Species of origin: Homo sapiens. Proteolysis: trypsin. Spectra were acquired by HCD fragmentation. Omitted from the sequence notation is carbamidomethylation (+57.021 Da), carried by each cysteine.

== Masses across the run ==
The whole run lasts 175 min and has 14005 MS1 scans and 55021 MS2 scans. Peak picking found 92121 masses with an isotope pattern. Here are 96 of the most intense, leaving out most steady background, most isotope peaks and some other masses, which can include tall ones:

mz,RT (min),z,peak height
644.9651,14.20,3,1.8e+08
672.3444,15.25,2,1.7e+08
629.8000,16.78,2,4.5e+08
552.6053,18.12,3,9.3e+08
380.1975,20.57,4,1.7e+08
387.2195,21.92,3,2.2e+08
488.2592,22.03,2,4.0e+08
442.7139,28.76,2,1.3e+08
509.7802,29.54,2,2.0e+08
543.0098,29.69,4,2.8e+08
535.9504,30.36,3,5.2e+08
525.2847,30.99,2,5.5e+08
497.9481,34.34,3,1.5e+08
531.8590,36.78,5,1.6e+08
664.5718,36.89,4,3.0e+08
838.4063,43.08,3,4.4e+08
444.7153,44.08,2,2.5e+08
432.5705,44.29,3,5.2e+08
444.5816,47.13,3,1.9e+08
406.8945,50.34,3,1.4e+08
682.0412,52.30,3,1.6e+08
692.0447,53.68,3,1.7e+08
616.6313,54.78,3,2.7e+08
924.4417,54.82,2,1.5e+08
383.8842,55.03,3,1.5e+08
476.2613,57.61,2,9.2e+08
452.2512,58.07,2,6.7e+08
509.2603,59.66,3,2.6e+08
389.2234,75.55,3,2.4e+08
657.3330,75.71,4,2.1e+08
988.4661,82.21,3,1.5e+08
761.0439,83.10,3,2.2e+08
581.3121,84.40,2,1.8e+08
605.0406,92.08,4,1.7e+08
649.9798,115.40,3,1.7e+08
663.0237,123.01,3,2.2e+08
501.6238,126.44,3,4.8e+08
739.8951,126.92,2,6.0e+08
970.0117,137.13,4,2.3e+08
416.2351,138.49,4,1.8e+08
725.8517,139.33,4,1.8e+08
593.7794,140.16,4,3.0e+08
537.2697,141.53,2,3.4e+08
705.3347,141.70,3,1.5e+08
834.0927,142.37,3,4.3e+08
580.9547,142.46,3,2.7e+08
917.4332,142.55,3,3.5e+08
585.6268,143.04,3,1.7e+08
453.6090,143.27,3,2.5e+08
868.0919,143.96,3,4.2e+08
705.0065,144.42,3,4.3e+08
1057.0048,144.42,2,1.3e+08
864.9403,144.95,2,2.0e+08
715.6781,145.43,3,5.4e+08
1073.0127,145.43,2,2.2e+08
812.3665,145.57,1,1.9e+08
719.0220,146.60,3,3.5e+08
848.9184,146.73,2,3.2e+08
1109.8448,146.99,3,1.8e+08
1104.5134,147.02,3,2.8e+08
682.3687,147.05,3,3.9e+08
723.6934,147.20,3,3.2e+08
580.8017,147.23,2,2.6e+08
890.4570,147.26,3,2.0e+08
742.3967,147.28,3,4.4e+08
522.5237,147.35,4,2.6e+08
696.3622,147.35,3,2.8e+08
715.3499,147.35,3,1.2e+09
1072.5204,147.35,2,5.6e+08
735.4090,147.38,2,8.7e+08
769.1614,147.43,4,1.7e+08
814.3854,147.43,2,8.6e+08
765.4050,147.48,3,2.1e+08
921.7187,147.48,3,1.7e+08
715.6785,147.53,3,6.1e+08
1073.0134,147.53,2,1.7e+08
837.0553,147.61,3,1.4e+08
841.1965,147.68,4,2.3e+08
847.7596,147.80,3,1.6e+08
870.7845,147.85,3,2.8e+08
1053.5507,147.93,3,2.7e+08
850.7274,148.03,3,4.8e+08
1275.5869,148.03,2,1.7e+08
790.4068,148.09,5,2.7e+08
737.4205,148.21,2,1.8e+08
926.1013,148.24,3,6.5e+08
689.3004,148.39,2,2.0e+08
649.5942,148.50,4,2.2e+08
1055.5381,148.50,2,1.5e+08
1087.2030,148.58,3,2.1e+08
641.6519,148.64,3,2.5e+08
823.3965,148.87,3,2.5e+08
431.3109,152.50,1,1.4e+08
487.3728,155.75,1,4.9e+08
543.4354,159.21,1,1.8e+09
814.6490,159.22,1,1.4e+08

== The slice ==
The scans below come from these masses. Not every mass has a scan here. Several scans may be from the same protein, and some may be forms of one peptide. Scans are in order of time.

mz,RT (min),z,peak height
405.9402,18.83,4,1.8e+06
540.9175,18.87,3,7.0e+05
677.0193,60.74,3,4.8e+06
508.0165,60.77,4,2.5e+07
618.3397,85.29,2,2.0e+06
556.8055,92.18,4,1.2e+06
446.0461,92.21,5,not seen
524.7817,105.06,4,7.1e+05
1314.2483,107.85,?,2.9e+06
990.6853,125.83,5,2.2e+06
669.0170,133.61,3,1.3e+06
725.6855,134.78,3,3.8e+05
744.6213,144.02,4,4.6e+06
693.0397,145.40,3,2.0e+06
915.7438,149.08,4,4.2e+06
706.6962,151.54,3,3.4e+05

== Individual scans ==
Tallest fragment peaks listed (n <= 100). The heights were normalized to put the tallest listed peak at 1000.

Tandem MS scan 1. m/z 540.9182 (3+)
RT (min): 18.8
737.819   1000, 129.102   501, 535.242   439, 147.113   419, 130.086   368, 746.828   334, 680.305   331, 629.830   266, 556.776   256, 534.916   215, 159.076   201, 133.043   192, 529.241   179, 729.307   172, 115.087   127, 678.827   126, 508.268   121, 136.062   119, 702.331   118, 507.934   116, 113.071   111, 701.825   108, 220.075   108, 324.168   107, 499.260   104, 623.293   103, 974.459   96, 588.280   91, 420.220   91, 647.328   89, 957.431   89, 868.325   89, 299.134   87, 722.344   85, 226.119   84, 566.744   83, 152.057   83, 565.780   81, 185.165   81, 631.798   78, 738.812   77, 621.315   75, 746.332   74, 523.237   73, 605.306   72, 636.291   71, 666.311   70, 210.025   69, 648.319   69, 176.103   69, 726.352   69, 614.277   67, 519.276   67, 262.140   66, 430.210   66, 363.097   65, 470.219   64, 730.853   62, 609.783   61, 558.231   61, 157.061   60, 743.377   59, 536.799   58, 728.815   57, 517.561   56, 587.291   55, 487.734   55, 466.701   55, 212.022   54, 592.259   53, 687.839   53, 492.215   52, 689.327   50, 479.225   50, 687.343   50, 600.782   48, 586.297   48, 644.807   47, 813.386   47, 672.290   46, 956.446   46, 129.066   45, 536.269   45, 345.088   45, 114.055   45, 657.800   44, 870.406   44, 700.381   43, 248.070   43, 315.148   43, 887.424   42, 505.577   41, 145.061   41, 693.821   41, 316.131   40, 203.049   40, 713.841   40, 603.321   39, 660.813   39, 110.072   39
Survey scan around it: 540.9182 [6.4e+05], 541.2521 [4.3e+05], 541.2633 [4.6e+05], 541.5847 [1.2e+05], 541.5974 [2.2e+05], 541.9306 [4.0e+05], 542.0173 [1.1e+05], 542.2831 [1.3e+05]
First choice: CSDGERARAELNDK
How sure: secure
Source protein: Myosin-11 (MYH11, P35749)
Matched peaks: 737.819 [b13(2+)] | 129.102 [y1-H2O] | 535.242 [precursor-NH3(3+)] | 147.113 [y1] | 130.086 [y1-NH3] | 680.305 [b12(2+)] | 629.830 [y11(2+)] | 534.916 [precursor-H2O(3+)] | 133.043 [a1] | 729.307 [b13-NH3(2+)] | 678.827 [y12-NH3(2+)] | 220.075 [a2] | 623.293 [b11(2+)] | 420.220 [y11(3+)] | 722.344 [y13-NH3(2+)] | 566.744 [b10(2+)] | 621.315 [y11-NH3(2+)] | 614.277 [b11-H2O(2+)] | 262.140 [y2] | 363.097 [b3] | 730.853 [y13(2+)] | 558.231 [b10-NH3(2+)] | 536.799 [y9(2+)] | 728.815 [b13-H2O(2+)] | 466.701 [b8(2+)] | 687.839 [y12(2+) 13C] | 687.343 [y12(2+)] | 345.088 [b3-H2O] | 248.070 [b2]

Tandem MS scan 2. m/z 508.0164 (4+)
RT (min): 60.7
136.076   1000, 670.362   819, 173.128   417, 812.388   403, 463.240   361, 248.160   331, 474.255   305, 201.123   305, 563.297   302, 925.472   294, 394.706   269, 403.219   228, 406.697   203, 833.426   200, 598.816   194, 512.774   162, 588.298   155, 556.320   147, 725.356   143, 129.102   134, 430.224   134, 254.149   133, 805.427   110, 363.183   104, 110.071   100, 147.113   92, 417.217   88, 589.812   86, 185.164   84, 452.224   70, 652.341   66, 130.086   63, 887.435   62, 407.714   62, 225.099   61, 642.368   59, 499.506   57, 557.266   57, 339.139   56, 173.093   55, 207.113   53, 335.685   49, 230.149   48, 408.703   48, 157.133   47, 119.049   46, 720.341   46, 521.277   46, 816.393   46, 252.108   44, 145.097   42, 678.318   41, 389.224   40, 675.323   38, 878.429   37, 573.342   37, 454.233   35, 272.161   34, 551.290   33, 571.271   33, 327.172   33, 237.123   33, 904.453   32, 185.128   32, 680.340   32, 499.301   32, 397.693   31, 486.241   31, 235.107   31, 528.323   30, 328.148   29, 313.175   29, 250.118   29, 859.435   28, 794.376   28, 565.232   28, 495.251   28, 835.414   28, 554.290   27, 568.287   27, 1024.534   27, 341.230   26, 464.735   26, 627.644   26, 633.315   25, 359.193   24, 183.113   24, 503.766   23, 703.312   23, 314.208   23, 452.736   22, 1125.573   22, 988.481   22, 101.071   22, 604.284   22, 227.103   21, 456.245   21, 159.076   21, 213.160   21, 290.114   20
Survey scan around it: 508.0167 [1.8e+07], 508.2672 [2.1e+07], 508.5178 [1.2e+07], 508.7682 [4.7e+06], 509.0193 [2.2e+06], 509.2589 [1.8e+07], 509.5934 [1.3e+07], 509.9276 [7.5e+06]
First choice: LARASGNYATVISHNPETK
How sure: secure
Source protein: Large ribosomal subunit protein uL2 (RPL8, P62917)
Matched peaks: 136.076 [imm Y] | 670.362 [b7] | 173.128 [int(TV-CO)] | 812.388 [y7] | 463.240 [y8(2+)] | 248.160 [y2] | 474.255 [y4] | 201.123 [int(TV)] | 563.297 [y10(2+)] | 925.472 [y8] | 406.697 [y7(2+)] | 833.426 [b8] | 598.816 [y11(2+)] | 512.774 [y9(2+)] | 588.298 [y5] | 556.320 [b6] | 725.356 [y6] | 129.102 [y1-H2O] | 254.149 [int(ATV-H2O)] | 805.427 [a8] | 363.183 [y6(2+)] | 110.071 [imm H] | 147.113 [y1] | 417.217 [b8(2+)] | 589.812 [y11-H2O(2+)] | 185.164 [int(VI-CO)] | 452.224 [int(ISHN)] | 130.086 [y1-NH3] | 887.435 [b9-NH3] | 225.099 [int(SH)] | 642.368 [a7] | 339.139 [int(SHN)] | 173.093 [int(AT)] | 207.113 [int(YA-CO)] | 335.685 [b7(2+)] | 230.149 [y2-H2O] | 408.703 [b8-NH3(2+)] | 157.133 [a2] | 816.393 [b8-NH3] | 252.108 [int(HN)] | 145.097 [int(AT-CO)] | 454.233 [y8-H2O(2+)] | 272.161 [int(ATV)] | 571.271 [y5-NH3] | 327.172 [b7-NH3(2+)] | 904.453 [b9] | 185.128 [b2] | 499.301 [b5] | 397.693 [y7-H2O(2+)] | 235.107 [int(YA)] | 528.323 [a6] | 328.148 [int(PET)] | 794.376 [y7-H2O] | 554.290 [y10-H2O(2+)] | 1024.534 [y9] | 341.230 [b3] | 359.193 [y3-H2O] | 183.113 [int(TV-H2O)] | 314.208 [int(TVI)] | 452.736 [b9(2+)] | 988.481 [b10-NH3] | 227.103 [int(PE)] | 456.245 [y4-H2O] | 159.076 [int(AS)] | 213.160 [int(VI)]

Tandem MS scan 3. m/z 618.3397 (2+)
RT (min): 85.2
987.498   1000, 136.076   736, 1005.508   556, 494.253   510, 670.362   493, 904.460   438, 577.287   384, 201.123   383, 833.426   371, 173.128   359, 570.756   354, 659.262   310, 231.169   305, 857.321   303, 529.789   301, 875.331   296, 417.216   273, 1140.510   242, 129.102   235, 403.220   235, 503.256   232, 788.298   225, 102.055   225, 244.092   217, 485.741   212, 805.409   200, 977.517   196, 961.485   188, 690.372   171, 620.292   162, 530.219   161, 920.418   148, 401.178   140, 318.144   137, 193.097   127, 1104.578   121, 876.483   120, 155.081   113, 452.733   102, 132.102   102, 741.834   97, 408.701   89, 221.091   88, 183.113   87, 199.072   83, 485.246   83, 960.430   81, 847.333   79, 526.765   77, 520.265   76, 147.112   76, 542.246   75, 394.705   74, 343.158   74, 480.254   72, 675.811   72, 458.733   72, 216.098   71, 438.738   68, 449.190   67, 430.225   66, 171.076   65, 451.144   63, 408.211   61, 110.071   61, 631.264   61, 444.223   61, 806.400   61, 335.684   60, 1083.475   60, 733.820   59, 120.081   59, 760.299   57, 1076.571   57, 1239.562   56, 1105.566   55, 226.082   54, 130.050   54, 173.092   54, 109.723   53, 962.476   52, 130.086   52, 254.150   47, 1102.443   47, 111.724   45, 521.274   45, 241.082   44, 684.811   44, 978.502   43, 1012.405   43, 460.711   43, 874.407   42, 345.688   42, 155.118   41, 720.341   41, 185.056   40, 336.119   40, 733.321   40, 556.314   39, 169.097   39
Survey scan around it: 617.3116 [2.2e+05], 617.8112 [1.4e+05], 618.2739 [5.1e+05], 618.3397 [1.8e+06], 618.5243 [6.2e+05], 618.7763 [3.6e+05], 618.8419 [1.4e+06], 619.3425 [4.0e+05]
Against scan 2, the neutral mass is about 793.37 Da lighter. Shared peaks include that scan's b6, b7, b7(2+), b8, b8(2+), b9 and b9(2+). Shifted by that mass: that scan's y8 to 132.102 (y1 here), y9 to 231.169 (y2 here).
First choice: LARASGNYATVI
How sure: secure
Source protein: Large ribosomal subunit protein uL2 (RPL8, P62917)
Matched peaks: 987.498 [b10-H2O] | 136.076 [imm Y] | 1005.508 [b10] | 494.253 [b10-H2O(2+)] | 670.362 [b7] | 904.460 [b9] | 833.426 [b8] | 231.169 [y2] | 417.216 [b8(2+)] | 503.256 [b10(2+)] | 977.517 [a10] | 1104.578 [b11] | 452.733 [b9(2+)] | 132.102 [y1] | 408.701 [b8-NH3(2+)] | 216.098 [int(ASG)] | 408.211 [b8-H2O(2+)] | 444.223 [b9-NH3(2+)] | 806.400 [y8-H2O] | 335.684 [b7(2+)] | 1105.566 [y11-NH3] | 556.314 [b6]

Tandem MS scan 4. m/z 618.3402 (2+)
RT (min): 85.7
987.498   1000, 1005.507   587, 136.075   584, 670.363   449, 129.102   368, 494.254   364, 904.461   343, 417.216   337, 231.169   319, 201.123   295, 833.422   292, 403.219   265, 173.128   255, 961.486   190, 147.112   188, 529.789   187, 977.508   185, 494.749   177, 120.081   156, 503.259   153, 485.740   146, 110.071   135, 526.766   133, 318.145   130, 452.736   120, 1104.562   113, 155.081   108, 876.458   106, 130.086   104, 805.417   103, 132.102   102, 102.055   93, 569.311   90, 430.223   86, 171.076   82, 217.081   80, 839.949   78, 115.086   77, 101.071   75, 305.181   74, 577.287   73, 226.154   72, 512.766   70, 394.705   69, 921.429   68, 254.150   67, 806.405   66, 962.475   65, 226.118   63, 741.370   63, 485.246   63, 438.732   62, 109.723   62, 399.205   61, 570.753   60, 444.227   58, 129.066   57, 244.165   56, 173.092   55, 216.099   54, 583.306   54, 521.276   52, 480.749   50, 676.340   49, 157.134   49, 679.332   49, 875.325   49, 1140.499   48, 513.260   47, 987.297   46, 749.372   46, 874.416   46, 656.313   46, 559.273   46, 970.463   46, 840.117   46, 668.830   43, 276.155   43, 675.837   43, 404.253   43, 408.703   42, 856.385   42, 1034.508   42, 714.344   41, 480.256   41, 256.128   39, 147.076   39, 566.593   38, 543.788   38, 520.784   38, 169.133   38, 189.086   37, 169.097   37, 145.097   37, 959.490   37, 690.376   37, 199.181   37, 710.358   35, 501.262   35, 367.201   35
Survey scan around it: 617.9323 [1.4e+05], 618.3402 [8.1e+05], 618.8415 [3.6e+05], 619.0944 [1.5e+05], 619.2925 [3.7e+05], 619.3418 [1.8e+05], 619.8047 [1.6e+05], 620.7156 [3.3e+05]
The same precursor as scan 3. The peaks in common include that scan's b8, b8(2+), b9, b9(2+), b10, b10(2+), y1 and y2.
First choice: LARASGNYATVI
How sure: favoured
Source protein: Large ribosomal subunit protein uL2 (RPL8, P62917), if the peptide is right
Matched peaks: 987.498 [b10-H2O] | 1005.507 [b10] | 136.075 [imm Y] | 670.363 [b7] | 494.254 [b10-H2O(2+)] | 904.461 [b9] | 417.216 [b8(2+)] | 231.169 [y2] | 201.123 [int(TV)] | 833.422 [b8] | 173.128 [int(TV-CO)] | 977.508 [a10] | 494.749 [b10-NH3(2+)] | 503.259 [b10(2+)] | 452.736 [b9(2+)] | 155.081 [int(AT-H2O)] | 132.102 [y1] | 806.405 [y8-H2O] | 444.227 [b9-NH3(2+)] | 173.092 [int(AT)] | 216.099 [int(ASG)] | 157.134 [a2] | 408.703 [b8-NH3(2+)] | 543.788 [b11-H2O(2+)] | 145.097 [int(AT-CO)]

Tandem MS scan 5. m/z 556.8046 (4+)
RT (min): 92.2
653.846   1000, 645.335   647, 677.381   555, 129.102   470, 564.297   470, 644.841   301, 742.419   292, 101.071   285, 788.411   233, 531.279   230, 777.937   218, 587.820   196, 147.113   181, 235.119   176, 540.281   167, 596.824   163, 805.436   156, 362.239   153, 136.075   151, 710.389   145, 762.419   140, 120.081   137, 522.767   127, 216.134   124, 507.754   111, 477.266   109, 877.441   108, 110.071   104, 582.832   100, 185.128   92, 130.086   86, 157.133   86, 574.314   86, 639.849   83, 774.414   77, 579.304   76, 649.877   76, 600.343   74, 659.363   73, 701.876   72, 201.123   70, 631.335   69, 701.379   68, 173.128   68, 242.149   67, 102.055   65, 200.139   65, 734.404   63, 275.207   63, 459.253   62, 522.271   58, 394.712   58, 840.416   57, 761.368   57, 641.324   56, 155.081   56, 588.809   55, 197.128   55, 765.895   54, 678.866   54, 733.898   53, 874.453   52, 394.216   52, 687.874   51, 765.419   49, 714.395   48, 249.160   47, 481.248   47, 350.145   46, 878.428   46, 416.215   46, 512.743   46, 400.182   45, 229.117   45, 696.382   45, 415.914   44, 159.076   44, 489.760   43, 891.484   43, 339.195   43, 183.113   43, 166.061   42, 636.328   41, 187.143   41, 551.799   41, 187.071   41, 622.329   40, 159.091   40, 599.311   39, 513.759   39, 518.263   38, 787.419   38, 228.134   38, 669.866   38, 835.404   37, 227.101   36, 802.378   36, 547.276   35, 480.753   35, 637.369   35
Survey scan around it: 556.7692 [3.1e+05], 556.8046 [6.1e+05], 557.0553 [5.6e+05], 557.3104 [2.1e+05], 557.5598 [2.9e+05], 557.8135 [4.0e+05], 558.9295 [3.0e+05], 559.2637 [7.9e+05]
First choice: QNLERHISTLNIQLSDSKK
How sure: secure
Source protein: Myosin-11 (MYH11, P35749)
Matched peaks: 653.846 [b11(2+)] | 645.335 [b11-NH3(2+)] | 677.381 [y6] | 129.102 [y1-H2O] | 564.297 [y5] | 644.841 [b11-H2O(2+)] | 101.071 [a1] | 788.411 [y7-NH3] | 531.279 [b9-H2O(2+)] | 587.820 [b10-H2O(2+)] | 147.113 [y1] | 540.281 [b9(2+)] | 596.824 [b10(2+)] | 805.436 [y7] | 362.239 [y3] | 710.389 [b12(2+)] | 216.134 [int(SK)] | 477.266 [y4] | 110.071 [imm H] | 130.086 [y1-NH3] | 774.414 [b13(2+)] | 701.876 [b12-NH3(2+)] | 201.123 [int(IS)] | 701.379 [b12-H2O(2+)] | 173.128 [int(IS-CO)] | 242.149 [int(IQ)] | 102.055 [imm E] | 200.139 [int(NL-CO)] | 275.207 [y2] | 459.253 [y4-H2O] | 394.712 [y7-NH3(2+)] | 761.368 [b6-NH3] | 765.895 [b13-NH3(2+)] | 874.453 [b7-NH3] | 394.216 [y7-H2O(2+)] | 765.419 [b13-H2O(2+)] | 481.248 [b8-NH3(2+)] | 416.215 [int(STLN)] | 489.760 [b8(2+)] | 891.484 [b7] | 339.195 [y6(2+)] | 183.113 [int(IS-H2O)] | 228.134 [int(NL)] | 547.276 [y5-NH3] | 480.753 [b8-H2O(2+)]

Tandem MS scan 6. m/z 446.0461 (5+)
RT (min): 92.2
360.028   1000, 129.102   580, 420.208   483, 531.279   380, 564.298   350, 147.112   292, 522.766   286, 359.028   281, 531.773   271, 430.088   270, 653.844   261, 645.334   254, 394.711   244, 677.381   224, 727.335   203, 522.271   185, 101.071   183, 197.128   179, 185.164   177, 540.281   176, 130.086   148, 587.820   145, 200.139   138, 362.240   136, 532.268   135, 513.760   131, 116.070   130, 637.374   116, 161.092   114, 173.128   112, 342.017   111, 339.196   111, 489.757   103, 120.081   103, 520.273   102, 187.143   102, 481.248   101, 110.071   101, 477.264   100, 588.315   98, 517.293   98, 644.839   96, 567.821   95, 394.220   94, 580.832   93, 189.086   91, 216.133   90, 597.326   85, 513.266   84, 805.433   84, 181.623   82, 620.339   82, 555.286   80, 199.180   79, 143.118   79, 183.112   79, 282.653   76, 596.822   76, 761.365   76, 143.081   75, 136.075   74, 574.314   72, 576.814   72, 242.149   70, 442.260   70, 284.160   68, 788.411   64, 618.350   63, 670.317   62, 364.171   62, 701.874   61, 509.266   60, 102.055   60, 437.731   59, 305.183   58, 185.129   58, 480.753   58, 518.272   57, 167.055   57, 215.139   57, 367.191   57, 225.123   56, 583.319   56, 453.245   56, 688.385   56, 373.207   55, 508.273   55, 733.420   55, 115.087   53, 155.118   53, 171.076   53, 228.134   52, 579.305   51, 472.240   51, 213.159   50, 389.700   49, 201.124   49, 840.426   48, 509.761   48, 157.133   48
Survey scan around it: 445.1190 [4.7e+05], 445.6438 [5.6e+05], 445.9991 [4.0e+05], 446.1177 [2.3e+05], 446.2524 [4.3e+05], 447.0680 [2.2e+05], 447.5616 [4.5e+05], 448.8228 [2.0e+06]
First choice: QNLERHISTLNIQLSDSKK at M+2
How sure: probable
Source protein: Myosin-11 (MYH11, P35749)
Matched peaks: 129.102 [y1-H2O] | 531.279 [b9-H2O(2+)] | 564.298 [y5] | 147.112 [y1] | 531.773 [b9-NH3(2+)] | 653.844 [b11(2+)] | 645.334 [b11-NH3(2+)] | 394.711 [y7-NH3(2+)] | 677.381 [y6] | 101.071 [a1] | 540.281 [b9(2+)] | 130.086 [y1-NH3] | 587.820 [b10-H2O(2+)] | 362.240 [y3] | 339.196 [y6(2+)] | 489.757 [b8(2+)] | 481.248 [b8-NH3(2+)] | 110.071 [imm H] | 477.264 [y4] | 588.315 [b10-NH3(2+)] | 644.839 [b11-H2O(2+)] | 394.220 [y7-H2O(2+)] | 597.326 [b10(2+) 13C] | 805.433 [y7] | 181.623 [y3(2+)] | 282.653 [y5(2+)] | 596.822 [b10(2+)] | 761.365 [b6-NH3] | 788.411 [y7-NH3] | 701.874 [b12-NH3(2+)] | 102.055 [imm E] | 437.731 [b7-NH3(2+)] | 480.753 [b8-H2O(2+)] | 583.319 [b15(3+)] | 508.273 [y9-NH3(2+)] | 389.700 [b6(2+)]

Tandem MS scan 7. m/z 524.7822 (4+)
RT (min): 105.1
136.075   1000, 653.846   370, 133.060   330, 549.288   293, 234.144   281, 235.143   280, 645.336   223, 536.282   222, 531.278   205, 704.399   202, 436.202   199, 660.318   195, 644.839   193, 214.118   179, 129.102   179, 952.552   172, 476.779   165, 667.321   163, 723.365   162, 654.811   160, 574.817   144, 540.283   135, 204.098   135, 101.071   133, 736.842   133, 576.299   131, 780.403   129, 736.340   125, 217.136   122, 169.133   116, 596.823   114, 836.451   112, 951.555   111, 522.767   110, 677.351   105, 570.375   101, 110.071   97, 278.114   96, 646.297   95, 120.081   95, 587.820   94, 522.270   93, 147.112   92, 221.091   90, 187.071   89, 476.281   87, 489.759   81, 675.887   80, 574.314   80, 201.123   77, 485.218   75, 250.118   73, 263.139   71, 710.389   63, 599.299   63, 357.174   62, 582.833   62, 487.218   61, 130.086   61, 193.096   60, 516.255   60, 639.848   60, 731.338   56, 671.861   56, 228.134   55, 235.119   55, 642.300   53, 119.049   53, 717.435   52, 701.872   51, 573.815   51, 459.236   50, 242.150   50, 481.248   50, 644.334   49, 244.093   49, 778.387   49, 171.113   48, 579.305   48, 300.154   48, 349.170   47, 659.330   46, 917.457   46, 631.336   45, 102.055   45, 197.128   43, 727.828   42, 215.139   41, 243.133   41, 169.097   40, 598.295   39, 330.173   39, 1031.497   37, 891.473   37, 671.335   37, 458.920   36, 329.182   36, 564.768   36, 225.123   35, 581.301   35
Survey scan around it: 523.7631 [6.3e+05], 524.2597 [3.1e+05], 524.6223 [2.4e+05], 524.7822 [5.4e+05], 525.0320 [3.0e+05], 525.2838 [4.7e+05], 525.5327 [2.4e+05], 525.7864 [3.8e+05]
Compared with scan 5, the neutral mass is about 128.09 Da lighter. Shared peaks include scan 5's b7, b8(2+), b9(2+), b10(2+), b11(2+), b12(2+) and y1. Moved by the same mass: that scan's y3 to 234.144 (y2 here), y4 to 349.170 (y3 here), y5 to 436.202 (y4 here), y6 to 549.288 (y5 here), y7 to 677.351 (y6 here).
First choice: QNLERHISTLNIQLSDSK
How sure: probable
Source protein: Myosin-11 (MYH11, P35749)
Matched peaks: 653.846 [b11(2+)] | 549.288 [y5] | 234.144 [y2] | 645.336 [b11-NH3(2+)] | 531.278 [y5-H2O] | 436.202 [y4] | 660.318 [y6-NH3] | 644.839 [b11-H2O(2+)] | 129.102 [y1-H2O] | 540.283 [b9(2+)] | 101.071 [a1] | 596.823 [b10(2+)] | 677.351 [y6] | 110.071 [imm H] | 587.820 [b10-H2O(2+)] | 147.112 [y1] | 489.759 [b8(2+)] | 710.389 [b12(2+)] | 357.174 [int(NLE)] | 130.086 [y1-NH3] | 701.872 [b12-NH3(2+)] | 481.248 [b8-NH3(2+)] | 778.387 [b6] | 349.170 [y3] | 659.330 [y6-H2O] | 102.055 [imm E] | 330.173 [y6-H2O(2+)] | 891.473 [b7] | 329.182 [int(TLN)]

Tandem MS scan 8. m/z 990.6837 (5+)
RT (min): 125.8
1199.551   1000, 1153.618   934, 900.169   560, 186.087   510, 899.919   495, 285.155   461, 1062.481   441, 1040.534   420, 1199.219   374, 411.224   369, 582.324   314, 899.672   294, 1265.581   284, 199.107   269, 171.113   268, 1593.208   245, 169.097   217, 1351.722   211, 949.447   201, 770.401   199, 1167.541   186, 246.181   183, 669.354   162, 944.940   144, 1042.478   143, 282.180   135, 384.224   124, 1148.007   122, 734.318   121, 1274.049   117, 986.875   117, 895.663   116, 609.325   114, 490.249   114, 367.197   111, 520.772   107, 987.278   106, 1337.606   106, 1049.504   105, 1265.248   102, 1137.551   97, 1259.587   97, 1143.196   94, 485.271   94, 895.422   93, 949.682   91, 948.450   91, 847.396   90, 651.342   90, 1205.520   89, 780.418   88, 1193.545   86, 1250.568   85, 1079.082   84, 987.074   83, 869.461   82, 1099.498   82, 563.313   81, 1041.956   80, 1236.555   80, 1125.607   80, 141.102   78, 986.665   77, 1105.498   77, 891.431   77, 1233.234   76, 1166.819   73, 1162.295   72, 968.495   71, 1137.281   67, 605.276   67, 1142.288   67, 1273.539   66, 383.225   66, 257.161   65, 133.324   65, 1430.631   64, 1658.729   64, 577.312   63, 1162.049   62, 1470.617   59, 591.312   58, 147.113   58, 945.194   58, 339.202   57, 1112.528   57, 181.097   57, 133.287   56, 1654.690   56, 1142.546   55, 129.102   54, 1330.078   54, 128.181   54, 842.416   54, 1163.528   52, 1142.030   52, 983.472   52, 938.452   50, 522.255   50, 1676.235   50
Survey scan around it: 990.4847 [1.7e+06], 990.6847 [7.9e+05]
First choice: unassigned

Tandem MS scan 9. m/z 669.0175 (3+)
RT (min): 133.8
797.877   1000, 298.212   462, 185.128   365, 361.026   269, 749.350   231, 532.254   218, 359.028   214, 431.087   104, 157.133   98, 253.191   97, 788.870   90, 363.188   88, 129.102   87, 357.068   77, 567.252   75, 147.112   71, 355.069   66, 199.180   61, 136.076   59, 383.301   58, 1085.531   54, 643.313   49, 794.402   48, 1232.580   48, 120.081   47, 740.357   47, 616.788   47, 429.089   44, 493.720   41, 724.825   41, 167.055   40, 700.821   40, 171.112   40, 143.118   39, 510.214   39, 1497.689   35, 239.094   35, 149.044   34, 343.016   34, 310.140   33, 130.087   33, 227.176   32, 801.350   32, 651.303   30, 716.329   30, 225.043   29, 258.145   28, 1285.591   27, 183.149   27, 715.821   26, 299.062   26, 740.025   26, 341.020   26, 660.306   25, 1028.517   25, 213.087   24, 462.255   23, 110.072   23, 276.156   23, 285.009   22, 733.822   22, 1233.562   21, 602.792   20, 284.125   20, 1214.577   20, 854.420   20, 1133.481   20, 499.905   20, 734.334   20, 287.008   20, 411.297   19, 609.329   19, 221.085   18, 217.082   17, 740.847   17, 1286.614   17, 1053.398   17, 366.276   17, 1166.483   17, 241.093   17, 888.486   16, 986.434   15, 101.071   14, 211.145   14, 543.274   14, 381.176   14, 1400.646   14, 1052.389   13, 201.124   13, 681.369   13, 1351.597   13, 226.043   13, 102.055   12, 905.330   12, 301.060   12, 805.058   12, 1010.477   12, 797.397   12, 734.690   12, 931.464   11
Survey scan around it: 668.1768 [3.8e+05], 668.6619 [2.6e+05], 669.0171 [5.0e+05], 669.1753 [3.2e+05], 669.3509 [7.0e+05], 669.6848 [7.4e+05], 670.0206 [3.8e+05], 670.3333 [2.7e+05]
First choice: LALLPPDAEGPHGQFVSEK
How sure: secure
Source protein: Carbonyl reductase [NADPH] 1 (CBR1, P16152)
Matched peaks: 797.877 [y15(2+)] | 298.212 [b3] | 185.128 [b2] | 749.350 [y14(2+)] | 157.133 [a2] | 788.870 [y15-H2O(2+)] | 363.188 [y3] | 129.102 [y1-H2O] | 147.112 [y1] | 199.180 [int(LL-CO)] | 383.301 [a4] | 1085.531 [y10] | 643.313 [y12(2+)] | 794.402 [y7] | 120.081 [imm F] | 700.821 [y13(2+)] | 1497.689 [y14] | 310.140 [int(PPD)] | 130.087 [y1-NH3] | 227.176 [int(LL)] | 258.145 [y2-H2O] | 183.149 [int(LP-CO)] | 1028.517 [y9] | 213.087 [int(PD)] | 462.255 [y4] | 110.072 [imm H] | 276.156 [y2] | 284.125 [int(PDA)] | 1214.577 [y11] | 854.420 [y16(2+)] | 411.297 [b4] | 609.329 [y5] | 217.082 [int(SE)] | 740.847 [y14-NH3(2+)] | 101.071 [imm Q] | 211.145 [int(LP)] | 543.274 [y10(2+)] | 381.176 [int(PPDA)] | 1400.646 [y13] | 102.055 [imm E] | 931.464 [y8]

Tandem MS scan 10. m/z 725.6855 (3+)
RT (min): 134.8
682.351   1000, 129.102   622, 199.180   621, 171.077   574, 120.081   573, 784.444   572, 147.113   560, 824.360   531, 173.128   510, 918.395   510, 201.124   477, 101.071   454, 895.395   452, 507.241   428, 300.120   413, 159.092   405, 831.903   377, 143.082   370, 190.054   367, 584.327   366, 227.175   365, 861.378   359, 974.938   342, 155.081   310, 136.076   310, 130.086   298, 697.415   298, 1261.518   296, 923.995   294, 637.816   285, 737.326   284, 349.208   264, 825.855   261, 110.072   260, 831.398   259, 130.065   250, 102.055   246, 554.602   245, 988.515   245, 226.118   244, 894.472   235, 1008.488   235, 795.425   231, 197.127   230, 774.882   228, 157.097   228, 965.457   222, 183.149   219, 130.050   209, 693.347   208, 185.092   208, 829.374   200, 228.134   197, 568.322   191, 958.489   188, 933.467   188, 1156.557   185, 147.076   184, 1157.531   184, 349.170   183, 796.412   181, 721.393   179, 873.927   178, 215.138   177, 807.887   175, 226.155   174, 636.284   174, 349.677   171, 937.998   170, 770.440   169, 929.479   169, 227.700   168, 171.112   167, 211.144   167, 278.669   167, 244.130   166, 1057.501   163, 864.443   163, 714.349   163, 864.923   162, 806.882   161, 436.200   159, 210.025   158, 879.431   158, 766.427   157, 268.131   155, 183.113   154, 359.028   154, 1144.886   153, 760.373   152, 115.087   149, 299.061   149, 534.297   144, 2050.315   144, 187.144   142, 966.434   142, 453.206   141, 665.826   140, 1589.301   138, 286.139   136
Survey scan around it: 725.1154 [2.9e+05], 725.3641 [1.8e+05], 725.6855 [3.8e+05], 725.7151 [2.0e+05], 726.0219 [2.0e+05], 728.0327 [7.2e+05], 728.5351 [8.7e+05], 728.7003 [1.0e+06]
First choice: ILLNACCPGWVRTDM(ox)AGPK
How sure: probable
Source protein: Carbonyl reductase [NADPH] 1 (CBR1, P16152)
Matched peaks: 129.102 [y1-H2O] | 199.180 [a2] | 147.113 [y1] | 918.395 [y16(2+)] | 159.092 [imm W] | 227.175 [b2] | 861.378 [y15(2+)] | 974.938 [y17(2+)] | 130.086 [y1-NH3] | 737.326 [y13-NH3(2+)] | 825.855 [y14(2+)] | 829.374 [y15-CH4SO(2+)] | 226.155 [y2-H2O] | 966.434 [b17(2+)] | 665.826 [y12(2+)]

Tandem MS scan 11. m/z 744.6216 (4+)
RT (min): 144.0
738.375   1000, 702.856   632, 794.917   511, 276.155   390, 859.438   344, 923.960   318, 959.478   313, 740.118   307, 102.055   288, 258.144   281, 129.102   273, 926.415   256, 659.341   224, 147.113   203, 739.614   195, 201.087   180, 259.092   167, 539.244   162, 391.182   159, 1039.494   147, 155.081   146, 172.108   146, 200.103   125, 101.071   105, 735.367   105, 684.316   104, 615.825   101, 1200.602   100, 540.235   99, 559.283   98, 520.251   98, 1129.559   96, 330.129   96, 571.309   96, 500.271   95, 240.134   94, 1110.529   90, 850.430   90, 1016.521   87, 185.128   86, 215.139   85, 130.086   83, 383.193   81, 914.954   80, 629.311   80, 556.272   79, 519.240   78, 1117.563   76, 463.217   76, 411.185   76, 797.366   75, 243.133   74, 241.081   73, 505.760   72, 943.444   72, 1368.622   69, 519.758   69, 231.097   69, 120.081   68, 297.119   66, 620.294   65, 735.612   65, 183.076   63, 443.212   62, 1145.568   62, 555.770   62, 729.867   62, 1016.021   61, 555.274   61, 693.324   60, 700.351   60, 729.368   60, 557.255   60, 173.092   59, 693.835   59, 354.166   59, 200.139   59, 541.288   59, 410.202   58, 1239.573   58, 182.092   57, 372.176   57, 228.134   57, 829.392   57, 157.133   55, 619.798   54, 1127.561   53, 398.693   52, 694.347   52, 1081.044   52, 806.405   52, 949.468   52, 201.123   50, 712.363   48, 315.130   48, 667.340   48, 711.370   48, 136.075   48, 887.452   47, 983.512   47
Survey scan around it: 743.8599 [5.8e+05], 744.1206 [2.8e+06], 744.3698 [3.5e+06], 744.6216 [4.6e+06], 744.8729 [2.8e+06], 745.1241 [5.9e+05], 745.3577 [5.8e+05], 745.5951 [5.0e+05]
First choice: QADLEKEELAEELASSLSGRNALQDEK at M+2
How sure: secure
Source protein: Myosin-11 (MYH11, P35749)
Matched peaks: 738.375 [y14(2+)] | 702.856 [y13(2+)] | 794.917 [y15(2+)] | 276.155 [y2] | 859.438 [y16(2+)] | 923.960 [y17(2+)] | 959.478 [y18(2+)] | 102.055 [imm E] | 258.144 [y2-H2O] | 129.102 [y1-H2O] | 926.415 [b8-NH3] | 659.341 [y12(2+)] | 147.113 [y1] | 739.614 [precursor-H2O(4+)] | 201.087 [int(AE)] | 259.092 [int(EE)] | 539.244 [b5-H2O] | 391.182 [y3] | 1039.494 [b9-NH3] | 172.108 [a2] | 200.103 [b2] | 101.071 [a1] | 684.316 [b12-H2O(2+)] | 615.825 [y11(2+)] | 1200.602 [y22-NH3(2+)] | 540.235 [b5-NH3] | 559.283 [y10(2+)] | 520.251 [b9-NH3(2+)] | 330.129 [int(AEE)] | 500.271 [int(LEKE)] | 1110.529 [b10-NH3] | 850.430 [y16-H2O(2+)] | 1016.521 [y19(2+) 13C] | 185.128 [int(LA)] | 215.139 [int(LE-CO)] | 130.086 [y1-NH3] | 914.954 [y17-H2O(2+)] | 556.272 [b10-NH3(2+) 13C] | 519.240 [y4] | 1117.563 [y10] | 463.217 [b8-H2O(2+)] | 411.185 [b4-NH3] | 797.366 [b7-NH3] | 243.133 [int(LE)] | 241.081 [int(EE-H2O)] | 943.444 [b8] | 1368.622 [b12-NH3] | 519.758 [b9-H2O(2+)] | 231.097 [int(EE-CO)] | 297.119 [b3-H2O] | 620.294 [b11-NH3(2+)] | 183.076 [b2-NH3] | 443.212 [int(EELA)] | 555.770 [b10-NH3(2+)] | 729.867 [y14-NH3(2+)] | 1016.021 [y19(2+)] | 555.274 [b10-H2O(2+)] | 693.324 [b12(2+)] | 729.368 [y14-H2O(2+)] | 557.255 [b5] | 173.092 [int(AE-CO)] | 354.166 [int(EEL-H2O)] | 410.202 [b4-H2O] | 1239.573 [b11-NH3] | 182.092 [b2-H2O] | 372.176 [int(EEL)] | 157.133 [int(LA-CO)] | 619.798 [b11-H2O(2+)] | 1127.561 [b10] | 398.693 [b7-H2O(2+)] | 694.347 [y13-NH3(2+)] | 806.405 [y22(3+)] | 201.123 [int(SL)] | 315.130 [b3] | 667.340 [b6-H2O]

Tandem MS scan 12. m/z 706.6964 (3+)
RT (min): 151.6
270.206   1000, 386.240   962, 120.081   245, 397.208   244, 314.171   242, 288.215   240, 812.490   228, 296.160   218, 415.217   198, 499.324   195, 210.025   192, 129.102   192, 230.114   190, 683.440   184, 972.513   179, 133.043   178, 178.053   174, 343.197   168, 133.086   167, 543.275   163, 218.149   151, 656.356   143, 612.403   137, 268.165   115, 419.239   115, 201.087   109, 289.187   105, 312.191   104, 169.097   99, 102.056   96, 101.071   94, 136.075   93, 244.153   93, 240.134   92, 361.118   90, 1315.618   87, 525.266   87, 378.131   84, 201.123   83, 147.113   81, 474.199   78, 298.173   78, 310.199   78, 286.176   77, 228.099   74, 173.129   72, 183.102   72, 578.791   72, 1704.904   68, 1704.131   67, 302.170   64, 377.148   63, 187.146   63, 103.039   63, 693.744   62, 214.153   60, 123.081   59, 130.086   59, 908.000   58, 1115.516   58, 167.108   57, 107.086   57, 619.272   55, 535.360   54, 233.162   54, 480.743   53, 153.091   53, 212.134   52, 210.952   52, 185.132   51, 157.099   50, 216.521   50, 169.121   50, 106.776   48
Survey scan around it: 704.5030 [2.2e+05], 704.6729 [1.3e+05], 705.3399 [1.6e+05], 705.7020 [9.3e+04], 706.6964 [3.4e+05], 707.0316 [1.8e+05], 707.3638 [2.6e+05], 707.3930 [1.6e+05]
First choice: (ac)-ASITQLFDDLCEALLPAAK
How sure: secure
Source protein: Gamma-tubulin complex component 6 (TUBGCP6, Q96RT7)
Matched peaks: 386.240 [y4] | 120.081 [imm F] | 397.208 [b4-H2O] | 314.171 [b3] | 812.490 [y8] | 296.160 [b3-H2O] | 415.217 [b4] | 499.324 [y5] | 129.102 [y1-H2O] | 230.114 [int(TQ)] | 683.440 [y7] | 972.513 [y9] | 133.043 [imm C(cam)] | 343.197 [int(ITQ)] | 543.275 [b5] | 218.149 [y2] | 656.356 [b6] | 612.403 [y6] | 201.087 [b2] | 289.187 [y3] | 169.097 [int(PA)] | 102.056 [imm E] | 101.071 [imm Q] | 240.134 [int(PAA)] | 361.118 [int(CEA)] | 525.266 [b5-H2O] | 378.131 [int(FDD)] | 201.123 [y2-NH3] | 147.113 [y1] | 474.199 [int(LCEA)] | 286.176 [a3] | 302.170 [int(SIT)] | 130.086 [y1-NH3]

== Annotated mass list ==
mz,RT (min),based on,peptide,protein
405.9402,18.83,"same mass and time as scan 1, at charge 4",CSDGERARAELNDK,MYH11
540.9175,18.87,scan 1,CSDGERARAELNDK,MYH11
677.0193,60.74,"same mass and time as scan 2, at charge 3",LARASGNYATVISHNPETK,RPL8
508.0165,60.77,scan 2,LARASGNYATVISHNPETK,RPL8
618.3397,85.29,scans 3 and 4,LARASGNYATVI,RPL8
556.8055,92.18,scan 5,QNLERHISTLNIQLSDSKK,MYH11
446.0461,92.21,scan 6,QNLERHISTLNIQLSDSKK at M+2,MYH11
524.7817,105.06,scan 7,QNLERHISTLNIQLSDSK,MYH11
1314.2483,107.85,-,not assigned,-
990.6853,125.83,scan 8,not assigned,-
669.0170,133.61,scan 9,LALLPPDAEGPHGQFVSEK,CBR1
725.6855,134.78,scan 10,ILLNACCPGWVRTDM(ox)AGPK,CBR1
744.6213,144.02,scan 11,QADLEKEELAEELASSLSGRNALQDEK at M+2,MYH11
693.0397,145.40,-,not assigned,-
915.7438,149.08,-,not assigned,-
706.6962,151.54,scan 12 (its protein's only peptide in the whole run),(ac)-ASITQLFDDLCEALLPAAK,TUBGCP6 (rests on one peptide)

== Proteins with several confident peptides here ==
- Scans 1, 5, 6, 7 and 11: 4 peptides of Myosin-11 (MYH11, P35749). These scans cover residues 1268-1281, 1360-1378 and 1705-1731 of its 1972 residues.
- Scans 2 and 3: 2 peptides of Large ribosomal subunit protein uL2 (RPL8, P62917). These scans cover residues 126-144 of its 257 residues. Scan 4 may belong here too.
- Scans 9 and 10: 2 peptides of Carbonyl reductase [NADPH] 1 (CBR1, P16152). These scans cover residues 221-239 and 254-272 of its 277 residues.